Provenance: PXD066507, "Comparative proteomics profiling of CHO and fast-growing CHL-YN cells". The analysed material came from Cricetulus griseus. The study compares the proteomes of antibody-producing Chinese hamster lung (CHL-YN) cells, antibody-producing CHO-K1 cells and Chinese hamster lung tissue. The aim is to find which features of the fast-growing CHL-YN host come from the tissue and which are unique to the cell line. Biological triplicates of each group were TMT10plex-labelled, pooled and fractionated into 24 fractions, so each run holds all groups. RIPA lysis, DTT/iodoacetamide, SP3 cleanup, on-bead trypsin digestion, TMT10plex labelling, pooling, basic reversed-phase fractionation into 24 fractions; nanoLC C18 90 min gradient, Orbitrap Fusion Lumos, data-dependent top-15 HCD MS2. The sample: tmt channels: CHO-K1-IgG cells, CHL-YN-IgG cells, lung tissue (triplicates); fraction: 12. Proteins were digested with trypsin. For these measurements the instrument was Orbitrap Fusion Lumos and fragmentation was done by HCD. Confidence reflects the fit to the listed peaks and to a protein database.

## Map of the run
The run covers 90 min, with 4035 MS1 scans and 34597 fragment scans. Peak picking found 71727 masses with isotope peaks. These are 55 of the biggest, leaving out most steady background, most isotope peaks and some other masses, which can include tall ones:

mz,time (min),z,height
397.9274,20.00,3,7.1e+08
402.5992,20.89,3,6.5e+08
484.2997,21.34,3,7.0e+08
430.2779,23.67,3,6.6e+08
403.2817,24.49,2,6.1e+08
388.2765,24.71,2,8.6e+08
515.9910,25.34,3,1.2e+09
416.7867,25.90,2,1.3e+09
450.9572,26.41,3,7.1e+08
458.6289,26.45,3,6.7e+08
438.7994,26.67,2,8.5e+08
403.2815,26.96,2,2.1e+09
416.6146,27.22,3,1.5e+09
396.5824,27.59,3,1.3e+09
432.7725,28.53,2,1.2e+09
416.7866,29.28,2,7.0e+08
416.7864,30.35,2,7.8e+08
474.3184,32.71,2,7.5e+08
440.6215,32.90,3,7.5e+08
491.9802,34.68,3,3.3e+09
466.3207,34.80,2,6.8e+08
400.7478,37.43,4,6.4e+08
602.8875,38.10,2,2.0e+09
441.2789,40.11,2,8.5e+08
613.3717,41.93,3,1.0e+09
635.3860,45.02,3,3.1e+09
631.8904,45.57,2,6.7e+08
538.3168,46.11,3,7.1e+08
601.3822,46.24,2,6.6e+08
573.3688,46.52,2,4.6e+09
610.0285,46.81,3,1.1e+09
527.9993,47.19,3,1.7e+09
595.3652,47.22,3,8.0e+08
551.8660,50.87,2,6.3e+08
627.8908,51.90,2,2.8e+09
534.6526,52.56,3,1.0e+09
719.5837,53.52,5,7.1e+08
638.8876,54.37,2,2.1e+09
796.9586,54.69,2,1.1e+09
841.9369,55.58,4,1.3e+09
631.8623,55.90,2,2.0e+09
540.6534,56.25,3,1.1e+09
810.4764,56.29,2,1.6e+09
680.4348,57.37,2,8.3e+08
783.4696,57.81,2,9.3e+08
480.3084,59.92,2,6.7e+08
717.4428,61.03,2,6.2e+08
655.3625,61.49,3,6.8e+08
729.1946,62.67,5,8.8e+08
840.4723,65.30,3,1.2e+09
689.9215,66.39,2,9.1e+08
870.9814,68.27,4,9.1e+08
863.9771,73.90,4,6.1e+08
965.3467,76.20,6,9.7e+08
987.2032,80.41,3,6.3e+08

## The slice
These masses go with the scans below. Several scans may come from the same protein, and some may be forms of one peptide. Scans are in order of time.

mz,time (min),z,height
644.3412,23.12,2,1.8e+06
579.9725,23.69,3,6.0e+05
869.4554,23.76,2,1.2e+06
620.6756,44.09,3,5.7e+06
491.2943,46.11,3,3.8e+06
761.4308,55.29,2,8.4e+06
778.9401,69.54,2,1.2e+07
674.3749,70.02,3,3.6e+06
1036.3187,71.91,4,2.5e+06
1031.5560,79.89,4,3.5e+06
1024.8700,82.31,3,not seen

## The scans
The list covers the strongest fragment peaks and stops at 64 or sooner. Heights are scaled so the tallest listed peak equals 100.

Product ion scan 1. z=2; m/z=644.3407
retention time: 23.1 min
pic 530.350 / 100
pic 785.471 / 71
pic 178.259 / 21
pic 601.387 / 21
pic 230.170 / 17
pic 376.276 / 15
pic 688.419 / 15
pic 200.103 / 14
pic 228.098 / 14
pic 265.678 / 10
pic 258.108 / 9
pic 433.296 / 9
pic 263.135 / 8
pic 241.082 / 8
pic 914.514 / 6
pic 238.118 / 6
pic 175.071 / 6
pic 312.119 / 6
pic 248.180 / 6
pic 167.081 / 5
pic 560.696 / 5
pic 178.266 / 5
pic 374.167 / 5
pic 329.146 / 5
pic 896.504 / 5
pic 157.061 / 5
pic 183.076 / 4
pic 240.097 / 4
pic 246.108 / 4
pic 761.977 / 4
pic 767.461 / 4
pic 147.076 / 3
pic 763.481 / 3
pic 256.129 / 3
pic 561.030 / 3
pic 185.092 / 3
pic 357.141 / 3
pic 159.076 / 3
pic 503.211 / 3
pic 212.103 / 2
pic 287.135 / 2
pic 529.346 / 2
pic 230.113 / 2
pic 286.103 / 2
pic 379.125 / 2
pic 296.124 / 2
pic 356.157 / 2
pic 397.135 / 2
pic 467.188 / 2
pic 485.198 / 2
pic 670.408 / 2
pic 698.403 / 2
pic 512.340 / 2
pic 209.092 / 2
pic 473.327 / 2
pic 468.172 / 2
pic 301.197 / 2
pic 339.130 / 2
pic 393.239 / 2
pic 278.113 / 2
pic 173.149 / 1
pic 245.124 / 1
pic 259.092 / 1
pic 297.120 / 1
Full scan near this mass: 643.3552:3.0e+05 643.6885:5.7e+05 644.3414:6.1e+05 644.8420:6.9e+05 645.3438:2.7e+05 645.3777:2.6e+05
Matches:
* SSAQEPSAPGK[TMT6plex] 99%
Source protein: Eukaryotic translation initiation factor 3 subunit B (Eif3b, A0A3L7HQ14)
Peak labels: a2 at 147.076 | b2-H2O at 157.061 | internal SA at 159.076 | internal PS-H2O at 167.081 | b2 at 175.071 | internal PS at 185.092 | internal AQ at 200.103 | b3-H2O at 228.098 | internal QE-CO at 230.113 | whole tag at 230.170 | internal PSA-H2O at 238.118 | internal QE-H2O at 240.097 | b3 at 246.108 | internal PSA at 256.129 | internal QE at 258.108 | internal SAQ at 287.135 | internal AQE at 329.146 | b4-H2O at 356.157 | b4-NH3 at 357.141 | b4 at 374.167 | y1 at 376.276 | y6^2+ at 393.239 | y2 at 433.296 | b5-H2O at 485.198 | b5 at 503.211 | y3-H2O at 512.340 | y3 at 530.350 | y4 at 601.387 | y5-H2O at 670.408 | y5 at 688.419 | y6-H2O at 767.461 | y6 at 785.471 | y7-H2O at 896.504 | y7 at 914.514

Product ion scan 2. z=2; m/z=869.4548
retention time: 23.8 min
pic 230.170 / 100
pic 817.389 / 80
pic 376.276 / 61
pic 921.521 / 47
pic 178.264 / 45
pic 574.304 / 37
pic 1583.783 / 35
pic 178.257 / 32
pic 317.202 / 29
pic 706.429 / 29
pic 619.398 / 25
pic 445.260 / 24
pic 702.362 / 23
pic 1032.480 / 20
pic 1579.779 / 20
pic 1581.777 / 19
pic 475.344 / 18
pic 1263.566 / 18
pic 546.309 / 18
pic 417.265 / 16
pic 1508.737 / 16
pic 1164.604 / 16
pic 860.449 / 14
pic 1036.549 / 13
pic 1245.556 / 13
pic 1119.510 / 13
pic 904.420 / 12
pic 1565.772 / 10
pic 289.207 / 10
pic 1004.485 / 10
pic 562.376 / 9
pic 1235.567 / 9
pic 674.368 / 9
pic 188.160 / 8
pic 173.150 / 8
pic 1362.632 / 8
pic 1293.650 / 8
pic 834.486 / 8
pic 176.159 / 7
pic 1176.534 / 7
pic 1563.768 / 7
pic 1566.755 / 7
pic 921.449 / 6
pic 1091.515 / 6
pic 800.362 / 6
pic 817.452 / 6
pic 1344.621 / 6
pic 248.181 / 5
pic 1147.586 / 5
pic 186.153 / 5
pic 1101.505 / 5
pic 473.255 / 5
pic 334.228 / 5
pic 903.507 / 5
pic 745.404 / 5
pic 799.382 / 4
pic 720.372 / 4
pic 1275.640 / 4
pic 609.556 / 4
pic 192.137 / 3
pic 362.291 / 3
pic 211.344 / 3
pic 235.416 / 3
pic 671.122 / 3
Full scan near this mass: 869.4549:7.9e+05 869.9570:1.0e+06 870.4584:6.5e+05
Matches:
* [TMT6plex]-SQEQDSQSGSVK[TMT6plex] 99%
Source protein: Golgin subfamily B member 1 isoform X11 (Golgb1, A0A9J7JGC2)
Peak labels: whole tag at 230.170 | a1 at 289.207 | b1 at 317.202 | y1 at 376.276 | a2 at 417.265 | b2 at 445.260 | y2 at 475.344 | a3 at 546.309 | y3 at 562.376 | b3 at 574.304 | y4 at 619.398 | a4 at 674.368 | b4 at 702.362 | y5 at 706.429 | b5-H2O at 799.382 | b5-NH3 at 800.362 | b5 at 817.389 | y6 at 834.486 | precursor-H2O^2+ at 860.449 | y7-H2O at 903.507 | b6 at 904.420 | y7 at 921.521 | a7 at 1004.485 | b7 at 1032.480 | y8 at 1036.549 | a8 at 1091.515 | b8-H2O at 1101.505 | b8 at 1119.510 | y9-NH3 at 1147.586 | y9 at 1164.604 | b9 at 1176.534 | a10 at 1235.567 | b10-H2O at 1245.556 | b10 at 1263.566 | y10-H2O at 1275.640 | y10 at 1293.650 | b11-H2O at 1344.621 | b11 at 1362.632

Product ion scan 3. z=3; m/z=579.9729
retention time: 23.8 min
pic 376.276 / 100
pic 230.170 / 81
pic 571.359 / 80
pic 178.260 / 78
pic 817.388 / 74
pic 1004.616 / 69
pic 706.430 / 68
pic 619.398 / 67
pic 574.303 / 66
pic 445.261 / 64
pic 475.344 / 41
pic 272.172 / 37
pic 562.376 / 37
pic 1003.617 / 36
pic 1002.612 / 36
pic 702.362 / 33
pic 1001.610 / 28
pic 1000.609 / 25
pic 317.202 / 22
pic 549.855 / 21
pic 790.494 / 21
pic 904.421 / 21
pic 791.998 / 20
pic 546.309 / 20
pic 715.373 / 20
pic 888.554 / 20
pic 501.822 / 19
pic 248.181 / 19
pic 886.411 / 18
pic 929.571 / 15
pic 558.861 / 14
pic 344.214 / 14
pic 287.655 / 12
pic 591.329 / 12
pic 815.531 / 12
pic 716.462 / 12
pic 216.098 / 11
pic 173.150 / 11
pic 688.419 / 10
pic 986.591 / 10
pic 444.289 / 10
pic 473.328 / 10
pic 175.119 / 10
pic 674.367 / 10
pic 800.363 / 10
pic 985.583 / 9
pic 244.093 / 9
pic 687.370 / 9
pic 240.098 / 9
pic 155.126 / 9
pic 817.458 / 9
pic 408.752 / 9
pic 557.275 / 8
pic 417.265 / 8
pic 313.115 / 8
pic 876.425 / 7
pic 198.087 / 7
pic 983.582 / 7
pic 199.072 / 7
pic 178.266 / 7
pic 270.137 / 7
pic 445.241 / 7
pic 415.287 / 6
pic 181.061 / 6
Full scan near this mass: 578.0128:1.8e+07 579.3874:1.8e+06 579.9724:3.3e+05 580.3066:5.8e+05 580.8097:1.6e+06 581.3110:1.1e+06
The same neutral mass as scan 2, at another charge and at about the same time. Recurring here: scan 2's b4, b5, b6, y1, y2, y3, y4 and y5.
Matches:
* [TMT6plex]-SQEQDSQSGSVK[TMT6plex] 99%
Source protein: Golgin subfamily B member 1 isoform X11 (Golgb1, A0A9J7JGC2)
Peak labels: internal SQ-H2O at 198.087 | internal SQ at 216.098 | whole tag at 230.170 | internal QD at 244.093 | b1 at 317.202 | y1 at 376.276 | a2 at 417.265 | b2 at 445.261 | y2 at 475.344 | a3 at 546.309 | b3-NH3 at 557.275 | y3 at 562.376 | b3 at 574.303 | y4 at 619.398 | a4 at 674.367 | y5-H2O at 688.419 | b4 at 702.362 | y5 at 706.430 | b5-NH3 at 800.363 | b5 at 817.388 | y6-NH3 at 817.458 | a6 at 876.425 | b6-H2O at 886.411 | b6 at 904.421

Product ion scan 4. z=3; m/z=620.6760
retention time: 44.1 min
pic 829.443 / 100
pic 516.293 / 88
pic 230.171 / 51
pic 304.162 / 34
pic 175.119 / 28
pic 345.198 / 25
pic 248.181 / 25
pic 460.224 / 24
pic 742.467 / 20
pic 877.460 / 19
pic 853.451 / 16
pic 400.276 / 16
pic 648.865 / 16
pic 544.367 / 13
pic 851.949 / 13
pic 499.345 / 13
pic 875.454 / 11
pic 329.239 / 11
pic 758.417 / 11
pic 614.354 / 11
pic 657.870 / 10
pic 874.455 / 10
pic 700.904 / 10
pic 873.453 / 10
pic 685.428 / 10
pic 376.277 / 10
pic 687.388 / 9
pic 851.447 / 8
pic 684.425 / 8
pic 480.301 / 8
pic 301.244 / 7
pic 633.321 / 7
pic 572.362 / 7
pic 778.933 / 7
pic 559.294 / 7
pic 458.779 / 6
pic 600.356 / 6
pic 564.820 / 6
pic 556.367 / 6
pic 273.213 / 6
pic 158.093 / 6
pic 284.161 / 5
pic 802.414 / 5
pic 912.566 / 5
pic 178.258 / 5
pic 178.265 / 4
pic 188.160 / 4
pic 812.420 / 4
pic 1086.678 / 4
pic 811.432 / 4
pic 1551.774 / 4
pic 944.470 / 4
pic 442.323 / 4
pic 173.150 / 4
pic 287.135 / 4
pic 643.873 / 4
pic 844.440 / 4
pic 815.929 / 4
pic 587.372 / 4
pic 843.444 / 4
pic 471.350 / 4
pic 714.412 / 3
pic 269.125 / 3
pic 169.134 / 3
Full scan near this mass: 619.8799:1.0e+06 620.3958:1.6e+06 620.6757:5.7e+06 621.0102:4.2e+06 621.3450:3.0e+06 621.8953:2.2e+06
Matches:
* [TMT6plex]-N[Deamidated]DVK[TMT6plex]DPVSIEER 99%
Source protein: Eukaryotic translation initiation factor 3 subunit B (Eif3b, A0A3L7HQ14)
Peak labels: y1-NH3 at 158.093 | y1 at 175.119 | whole tag at 230.171 | internal PVS at 284.161 | y2-NH3 at 287.135 | y2 at 304.162 | b1 at 345.198 | b4^2+ at 458.779 | b2 at 460.224 | b5^2+ at 516.293 | b3 at 559.294 | b6^2+ at 564.820 | internal DVK[TMT6plex] at 572.362 | b7^2+ at 614.354 | y5 at 633.321 | b8-H2O^2+ at 648.865 | b8^2+ at 657.870 | internal DVK[TMT6plex]D at 687.388 | y10^2+ at 700.904 | b9^2+ at 714.412 | y11^2+ at 758.417 | b10^2+ at 778.933 | y7-H2O at 811.432 | y7-NH3 at 812.420 | y7 at 829.443 | y8 at 944.470

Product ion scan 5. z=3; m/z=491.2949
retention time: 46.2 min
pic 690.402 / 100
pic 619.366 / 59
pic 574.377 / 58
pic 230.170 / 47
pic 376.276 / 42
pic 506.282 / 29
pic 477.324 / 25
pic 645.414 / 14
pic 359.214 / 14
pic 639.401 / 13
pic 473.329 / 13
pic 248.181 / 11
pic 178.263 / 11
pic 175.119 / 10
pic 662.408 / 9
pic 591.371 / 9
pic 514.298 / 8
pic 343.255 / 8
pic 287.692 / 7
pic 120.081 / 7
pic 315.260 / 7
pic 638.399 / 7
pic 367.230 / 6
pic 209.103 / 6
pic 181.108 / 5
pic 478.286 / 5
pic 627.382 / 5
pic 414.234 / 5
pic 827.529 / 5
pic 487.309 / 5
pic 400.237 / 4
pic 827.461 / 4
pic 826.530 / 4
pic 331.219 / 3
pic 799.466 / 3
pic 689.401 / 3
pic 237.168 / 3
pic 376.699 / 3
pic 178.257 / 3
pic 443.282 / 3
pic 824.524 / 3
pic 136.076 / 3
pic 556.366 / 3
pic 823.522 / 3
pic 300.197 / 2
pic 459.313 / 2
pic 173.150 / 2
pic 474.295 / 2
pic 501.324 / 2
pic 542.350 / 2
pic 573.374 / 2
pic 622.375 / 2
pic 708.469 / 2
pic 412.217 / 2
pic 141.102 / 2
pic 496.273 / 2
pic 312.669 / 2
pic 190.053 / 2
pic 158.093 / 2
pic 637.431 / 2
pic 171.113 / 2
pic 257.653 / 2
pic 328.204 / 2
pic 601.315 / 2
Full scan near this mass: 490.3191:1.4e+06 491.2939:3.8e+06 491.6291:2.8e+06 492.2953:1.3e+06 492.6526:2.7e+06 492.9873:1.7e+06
Matches:
* [TMT6plex]-EFLAHAPTK[TMT6plex] 90%
Peak labels: Imm-F at 120.081 | internal AH-CO at 181.108 | internal AH at 209.103 | whole tag at 230.170 | y3^2+ at 287.692 | a1 at 331.219 | b1 at 359.214 | y1 at 376.276 | b5^2+ at 414.234 | y2-H2O at 459.313 | y2 at 477.324 | a2 at 478.286 | b2 at 506.282 | y3-H2O at 556.366 | y3 at 574.377 | a3 at 591.371 | b3 at 619.366 | y4 at 645.414 | a4 at 662.408 | b4 at 690.402 | a5 at 799.466 | b5 at 827.461

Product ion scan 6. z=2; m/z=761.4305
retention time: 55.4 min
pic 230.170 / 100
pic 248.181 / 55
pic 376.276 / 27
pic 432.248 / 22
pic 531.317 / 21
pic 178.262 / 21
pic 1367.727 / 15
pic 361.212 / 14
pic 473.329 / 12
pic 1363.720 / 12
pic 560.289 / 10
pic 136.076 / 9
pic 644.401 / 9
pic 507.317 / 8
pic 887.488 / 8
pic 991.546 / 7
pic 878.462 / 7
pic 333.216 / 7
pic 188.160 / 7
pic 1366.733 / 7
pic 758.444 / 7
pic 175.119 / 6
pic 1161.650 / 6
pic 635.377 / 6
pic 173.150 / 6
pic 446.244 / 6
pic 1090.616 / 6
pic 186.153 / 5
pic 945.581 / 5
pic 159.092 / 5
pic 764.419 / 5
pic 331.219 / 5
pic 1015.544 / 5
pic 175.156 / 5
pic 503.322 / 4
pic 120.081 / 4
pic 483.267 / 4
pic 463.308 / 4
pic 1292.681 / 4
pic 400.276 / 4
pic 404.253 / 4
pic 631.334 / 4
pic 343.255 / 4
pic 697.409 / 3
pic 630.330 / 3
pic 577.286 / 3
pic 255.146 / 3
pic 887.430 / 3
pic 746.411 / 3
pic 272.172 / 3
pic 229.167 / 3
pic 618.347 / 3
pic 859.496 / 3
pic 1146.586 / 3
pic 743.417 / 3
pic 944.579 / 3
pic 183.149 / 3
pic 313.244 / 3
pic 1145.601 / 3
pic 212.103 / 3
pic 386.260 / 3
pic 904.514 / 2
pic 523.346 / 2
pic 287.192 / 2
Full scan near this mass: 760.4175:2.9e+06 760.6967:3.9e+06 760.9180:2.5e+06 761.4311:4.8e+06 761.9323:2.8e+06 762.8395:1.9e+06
Matches:
* [TMT6plex]-MAVLNEQMK[TMT6plex] 99%
Source protein: Nuclear autoantigenic sperm protein (Nasp, A0A8C2QDE0)
Peak labels: whole tag at 230.170 | a1 at 333.216 | b1 at 361.212 | y1 at 376.276 | a2 at 404.253 | b2 at 432.248 | a3 at 503.322 | y2 at 507.317 | b3 at 531.317 | y3-NH3 at 618.347 | y3 at 635.377 | b4 at 644.401 | y4-H2O at 746.411 | b5 at 758.444 | y4 at 764.419 | a6 at 859.496 | y5 at 878.462 | b6 at 887.488 | y6 at 991.546 | b7 at 1015.544 | y7 at 1090.616 | b8 at 1146.586 | y8 at 1161.650

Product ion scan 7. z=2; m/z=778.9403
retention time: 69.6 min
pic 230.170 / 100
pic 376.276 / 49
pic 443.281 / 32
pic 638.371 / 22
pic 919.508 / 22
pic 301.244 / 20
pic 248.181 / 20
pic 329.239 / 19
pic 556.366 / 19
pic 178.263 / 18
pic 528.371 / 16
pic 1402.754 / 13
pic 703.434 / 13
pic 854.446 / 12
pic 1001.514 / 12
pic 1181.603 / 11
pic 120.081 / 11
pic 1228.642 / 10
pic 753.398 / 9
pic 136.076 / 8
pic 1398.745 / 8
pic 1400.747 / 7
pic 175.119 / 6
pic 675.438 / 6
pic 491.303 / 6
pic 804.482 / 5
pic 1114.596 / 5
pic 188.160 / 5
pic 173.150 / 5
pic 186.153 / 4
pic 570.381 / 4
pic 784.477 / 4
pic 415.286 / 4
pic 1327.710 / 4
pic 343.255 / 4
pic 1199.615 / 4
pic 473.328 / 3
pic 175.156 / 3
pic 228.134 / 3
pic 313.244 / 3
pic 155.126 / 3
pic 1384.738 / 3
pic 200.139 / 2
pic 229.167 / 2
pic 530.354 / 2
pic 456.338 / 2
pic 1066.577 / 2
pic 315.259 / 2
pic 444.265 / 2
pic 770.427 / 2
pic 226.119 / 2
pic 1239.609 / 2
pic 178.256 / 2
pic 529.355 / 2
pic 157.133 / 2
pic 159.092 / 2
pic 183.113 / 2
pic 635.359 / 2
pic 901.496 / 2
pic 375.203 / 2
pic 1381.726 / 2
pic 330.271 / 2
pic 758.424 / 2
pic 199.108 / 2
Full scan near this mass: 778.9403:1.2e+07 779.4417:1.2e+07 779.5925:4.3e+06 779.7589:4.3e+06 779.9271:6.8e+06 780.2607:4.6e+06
Matches:
* [TMT6plex]-VNLFTDFDK[TMT6plex] 99%
Source protein: Eukaryotic translation initiation factor 3 subunit B (Eif3b, A0A3L7HQ14)
Peak labels: Imm-F at 120.081 | internal NL-CO at 200.139 | internal NL at 228.134 | whole tag at 230.170 | a1 at 301.244 | b1 at 329.239 | internal NLF at 375.203 | y1 at 376.276 | a2 at 415.286 | b2 at 443.281 | y2 at 491.303 | a3 at 528.371 | b3 at 556.366 | y3 at 638.371 | a4 at 675.438 | b4 at 703.434 | y4 at 753.398 | precursor-NH3^2+ at 770.427 | b5 at 804.482 | y5 at 854.446 | b6-H2O at 901.496 | b6 at 919.508 | y6 at 1001.514 | b7 at 1066.577 | y7 at 1114.596 | b8 at 1181.603 | y8 at 1228.642

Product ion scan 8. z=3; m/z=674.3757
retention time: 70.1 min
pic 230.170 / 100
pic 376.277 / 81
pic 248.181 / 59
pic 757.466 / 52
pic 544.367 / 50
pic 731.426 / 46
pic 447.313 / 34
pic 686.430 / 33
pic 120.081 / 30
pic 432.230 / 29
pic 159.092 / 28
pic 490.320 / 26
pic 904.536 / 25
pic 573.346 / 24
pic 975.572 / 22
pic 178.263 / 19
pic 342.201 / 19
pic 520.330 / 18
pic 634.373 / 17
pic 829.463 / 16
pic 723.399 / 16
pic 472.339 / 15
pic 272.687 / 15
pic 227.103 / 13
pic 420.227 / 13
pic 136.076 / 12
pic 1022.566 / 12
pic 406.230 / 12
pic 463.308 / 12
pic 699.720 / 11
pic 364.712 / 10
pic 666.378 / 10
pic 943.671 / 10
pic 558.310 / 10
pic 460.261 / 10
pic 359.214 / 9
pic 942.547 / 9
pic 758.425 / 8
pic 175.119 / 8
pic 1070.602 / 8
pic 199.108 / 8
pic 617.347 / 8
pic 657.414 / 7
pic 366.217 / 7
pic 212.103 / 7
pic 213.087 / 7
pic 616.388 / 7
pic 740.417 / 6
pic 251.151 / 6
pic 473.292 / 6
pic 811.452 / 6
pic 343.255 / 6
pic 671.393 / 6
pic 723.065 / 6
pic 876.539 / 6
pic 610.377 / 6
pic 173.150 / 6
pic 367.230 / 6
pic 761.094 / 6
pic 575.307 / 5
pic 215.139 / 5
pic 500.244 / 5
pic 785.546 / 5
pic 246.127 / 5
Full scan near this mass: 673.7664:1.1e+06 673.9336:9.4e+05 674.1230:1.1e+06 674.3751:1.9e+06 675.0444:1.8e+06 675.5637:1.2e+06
Matches:
* [TMT6plex]-ETIIAFAWEPNGSK[TMT6plex] 99%
Source protein: Eukaryotic translation initiation factor 3 subunit B (Eif3b, A0A3L7HQ14)
Peak labels: Imm-F at 120.081 | Imm-W at 159.092 | whole tag at 230.170 | b1 at 359.214 | y5^2+ at 366.217 | y1 at 376.277 | b2 at 460.261 | y2 at 463.308 | y3 at 520.330 | b3 at 573.346 | y4-NH3 at 617.347 | y4 at 634.373 | b4 at 686.430 | y5 at 731.426 | b5 at 757.466 | a6 at 876.539 | b6 at 904.536 | b7 at 975.572

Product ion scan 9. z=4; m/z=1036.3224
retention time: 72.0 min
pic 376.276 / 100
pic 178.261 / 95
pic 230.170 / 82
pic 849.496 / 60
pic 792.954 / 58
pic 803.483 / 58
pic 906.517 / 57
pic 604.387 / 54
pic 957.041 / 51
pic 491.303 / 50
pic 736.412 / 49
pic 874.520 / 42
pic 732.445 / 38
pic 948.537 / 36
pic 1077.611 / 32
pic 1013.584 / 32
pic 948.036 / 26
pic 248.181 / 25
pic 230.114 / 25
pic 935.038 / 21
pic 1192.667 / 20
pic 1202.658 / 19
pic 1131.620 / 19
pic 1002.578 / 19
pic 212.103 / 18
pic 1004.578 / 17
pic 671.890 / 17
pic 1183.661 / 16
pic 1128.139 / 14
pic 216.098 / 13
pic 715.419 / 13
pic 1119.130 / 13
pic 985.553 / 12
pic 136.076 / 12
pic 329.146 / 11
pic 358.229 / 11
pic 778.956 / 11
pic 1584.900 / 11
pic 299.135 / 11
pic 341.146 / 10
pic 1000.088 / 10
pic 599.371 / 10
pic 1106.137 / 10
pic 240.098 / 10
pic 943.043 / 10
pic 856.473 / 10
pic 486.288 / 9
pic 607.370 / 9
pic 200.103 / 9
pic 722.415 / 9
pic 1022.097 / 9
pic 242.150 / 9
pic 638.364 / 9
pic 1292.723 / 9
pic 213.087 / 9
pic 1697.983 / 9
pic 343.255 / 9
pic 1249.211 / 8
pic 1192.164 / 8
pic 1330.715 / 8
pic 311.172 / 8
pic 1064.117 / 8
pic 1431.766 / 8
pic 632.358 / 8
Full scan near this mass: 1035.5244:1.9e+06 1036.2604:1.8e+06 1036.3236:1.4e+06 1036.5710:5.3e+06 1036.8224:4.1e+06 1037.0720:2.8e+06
Matches:
* [TMT6plex]-QQLQEK[TMT6plex]EELINTLQTQLSQTQAEQAAQLDK[TMT6plex] 99%
Source protein: Golgin subfamily B member 1 isoform X11 (Golgb1, A0A9J7JGC2)
Peak labels: internal QA at 200.103 | internal QT-H2O at 212.103 | internal NT at 216.098 | internal QT at 230.114 | whole tag at 230.170 | internal QL at 242.150 | internal QAE at 329.146 | b1 at 358.229 | y1 at 376.276 | b2 at 486.288 | y2 at 491.303 | b3 at 599.371 | y3 at 604.387 | b6^2+ at 607.370 | b7^2+ at 671.890 | y4-NH3 at 715.419 | y4 at 732.445 | b8^2+ at 736.412 | b9^2+ at 792.954 | y5 at 803.483 | b10^2+ at 849.496 | b5 at 856.473 | y6 at 874.520 | b11^2+ at 906.517 | b12-H2O^2+ at 948.036 | b12-NH3^2+ at 948.537 | b12^2+ at 957.041 | y7-NH3 at 985.553 | y7 at 1002.578 | b13-H2O^2+ at 1004.578 | b13^2+ at 1013.584 | b14^2+ at 1077.611 | b15-H2O^2+ at 1119.130 | b15^2+ at 1128.139 | y8 at 1131.620 | b16-NH3^2+ at 1183.661 | b16^2+ at 1192.164 | b16^2+ 13C at 1192.667 | y9 at 1202.658 | y10 at 1330.715 | y11 at 1431.766 | b9 at 1584.900 | b10 at 1697.983

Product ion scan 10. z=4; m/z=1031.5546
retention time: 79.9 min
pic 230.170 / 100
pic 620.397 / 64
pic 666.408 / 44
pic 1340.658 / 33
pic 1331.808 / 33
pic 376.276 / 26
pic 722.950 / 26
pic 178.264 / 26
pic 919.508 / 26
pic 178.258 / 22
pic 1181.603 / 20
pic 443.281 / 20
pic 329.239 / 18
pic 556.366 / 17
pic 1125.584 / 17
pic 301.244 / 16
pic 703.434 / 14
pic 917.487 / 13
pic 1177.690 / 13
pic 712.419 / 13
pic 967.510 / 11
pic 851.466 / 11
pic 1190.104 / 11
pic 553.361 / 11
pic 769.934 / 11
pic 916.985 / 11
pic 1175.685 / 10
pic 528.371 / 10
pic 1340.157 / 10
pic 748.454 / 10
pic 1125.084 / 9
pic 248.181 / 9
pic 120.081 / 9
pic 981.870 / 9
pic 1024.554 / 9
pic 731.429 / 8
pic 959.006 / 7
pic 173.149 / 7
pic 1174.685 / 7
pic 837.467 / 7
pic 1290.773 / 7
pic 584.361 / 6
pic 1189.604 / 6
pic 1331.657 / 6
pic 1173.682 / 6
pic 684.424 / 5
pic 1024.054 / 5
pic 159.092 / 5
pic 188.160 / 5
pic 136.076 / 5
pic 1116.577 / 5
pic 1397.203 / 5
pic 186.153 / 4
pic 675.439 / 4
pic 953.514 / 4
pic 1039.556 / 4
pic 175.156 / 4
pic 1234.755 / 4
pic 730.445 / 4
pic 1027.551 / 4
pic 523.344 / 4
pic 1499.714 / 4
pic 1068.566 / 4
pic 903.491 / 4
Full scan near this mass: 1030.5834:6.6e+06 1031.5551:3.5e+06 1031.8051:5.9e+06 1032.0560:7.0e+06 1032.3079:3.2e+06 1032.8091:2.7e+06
Against scan 7, the neutral mass is about 2566.32 Da heavier. Recurring here: that scan's b1, b2, b3, b4, b6, b8 and y1.
Matches:
* [TMT6plex]-VNLFTDFDK[TMT6plex]YMTISDEWDIPEK[TMT6plex]QPFK[TMT6plex] 99%
Source protein: Eukaryotic translation initiation factor 3 subunit B (Eif3b, A0A3L7HQ14)
Peak labels: Imm-F at 120.081 | Imm-Y at 136.076 | Imm-W at 159.092 | whole tag at 230.170 | a1 at 301.244 | b1 at 329.239 | y1 at 376.276 | b2 at 443.281 | y2 at 523.344 | a3 at 528.371 | y5^2+ at 553.361 | b3 at 556.366 | internal PEK[TMT6plex] at 584.361 | y3 at 620.397 | y7^2+ at 666.408 | a4 at 675.439 | b4 at 703.434 | internal PEK[TMT6plex]Q at 712.419 | y8^2+ at 722.950 | y4-H2O at 730.445 | y4-NH3 at 731.429 | y4 at 748.454 | b9^2+ at 769.934 | b10^2+ at 851.466 | b11^2+ at 916.985 | b11^2+ 13C at 917.487 | b6 at 919.508 | b12^2+ at 967.510 | b13^2+ at 1024.054 | b13^2+ 13C at 1024.554 | b15-NH3^2+ at 1116.577 | b15^2+ at 1125.084 | b15^2+ 13C at 1125.584 | b8 at 1181.603 | b16^2+ at 1189.604 | b16^2+ 13C at 1190.104 | y6 at 1234.755 | y7 at 1331.808 | b18^2+ at 1340.157

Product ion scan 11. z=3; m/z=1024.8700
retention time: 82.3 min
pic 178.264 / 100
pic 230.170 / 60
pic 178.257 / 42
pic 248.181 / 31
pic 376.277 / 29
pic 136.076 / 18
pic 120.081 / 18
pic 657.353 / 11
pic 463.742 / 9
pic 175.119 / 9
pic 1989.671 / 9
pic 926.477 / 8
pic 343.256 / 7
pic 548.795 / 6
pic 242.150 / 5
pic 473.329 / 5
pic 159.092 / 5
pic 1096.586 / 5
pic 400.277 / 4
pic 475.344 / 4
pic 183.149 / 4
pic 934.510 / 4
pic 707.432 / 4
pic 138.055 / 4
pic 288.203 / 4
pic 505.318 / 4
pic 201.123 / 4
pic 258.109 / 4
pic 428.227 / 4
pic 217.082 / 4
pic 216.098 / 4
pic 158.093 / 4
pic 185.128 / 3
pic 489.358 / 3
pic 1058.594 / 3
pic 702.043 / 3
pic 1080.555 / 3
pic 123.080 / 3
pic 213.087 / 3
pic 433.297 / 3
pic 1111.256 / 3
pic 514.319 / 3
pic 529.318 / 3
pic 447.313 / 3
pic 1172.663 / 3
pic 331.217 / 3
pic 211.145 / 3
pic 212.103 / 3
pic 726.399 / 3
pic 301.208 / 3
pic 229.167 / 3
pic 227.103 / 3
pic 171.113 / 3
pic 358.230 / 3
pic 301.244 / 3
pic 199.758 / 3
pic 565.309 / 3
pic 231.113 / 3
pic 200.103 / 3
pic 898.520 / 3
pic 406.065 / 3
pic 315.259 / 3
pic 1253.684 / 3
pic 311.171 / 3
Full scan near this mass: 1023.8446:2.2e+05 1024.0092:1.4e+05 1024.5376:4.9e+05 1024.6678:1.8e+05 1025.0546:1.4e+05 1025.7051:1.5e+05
Matches: unknown

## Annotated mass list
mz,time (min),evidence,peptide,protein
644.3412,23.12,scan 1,SSAQEPSAPGK[TMT6plex],Eif3b
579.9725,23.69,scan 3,[TMT6plex]-SQEQDSQSGSVK[TMT6plex],Golgb1
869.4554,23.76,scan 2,[TMT6plex]-SQEQDSQSGSVK[TMT6plex],Golgb1
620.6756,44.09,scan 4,[TMT6plex]-N[Deamidated]DVK[TMT6plex]DPVSIEER,Eif3b
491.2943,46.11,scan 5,[TMT6plex]-EFLAHAPTK[TMT6plex],-
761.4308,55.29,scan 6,[TMT6plex]-MAVLNEQMK[TMT6plex],Nasp
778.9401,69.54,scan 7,[TMT6plex]-VNLFTDFDK[TMT6plex],Eif3b
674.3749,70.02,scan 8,[TMT6plex]-ETIIAFAWEPNGSK[TMT6plex],Eif3b
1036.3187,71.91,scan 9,[TMT6plex]-QQLQEK[TMT6plex]EELINTLQTQLSQTQAEQAAQLDK[TMT6plex],Golgb1
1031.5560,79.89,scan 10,[TMT6plex]-VNLFTDFDK[TMT6plex]YMTISDEWDIPEK[TMT6plex]QPFK[TMT6plex],Eif3b
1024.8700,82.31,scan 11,unknown,-

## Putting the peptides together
- Scans 1, 4, 7, 8 and 10: 5 peptides of Eukaryotic translation initiation factor 3 subunit B (Eif3b, A0A3L7HQ14). These scans cover residues 86-96, 250-275, 308-319 and 550-563 of its 801 residues.
- Scans 2, 3 and 9: 2 peptides of Golgin subfamily B member 1 isoform X11 (Golgb1, A0A9J7JGC2). These scans cover residues 145-174 and 2421-2432 of its 3866 residues.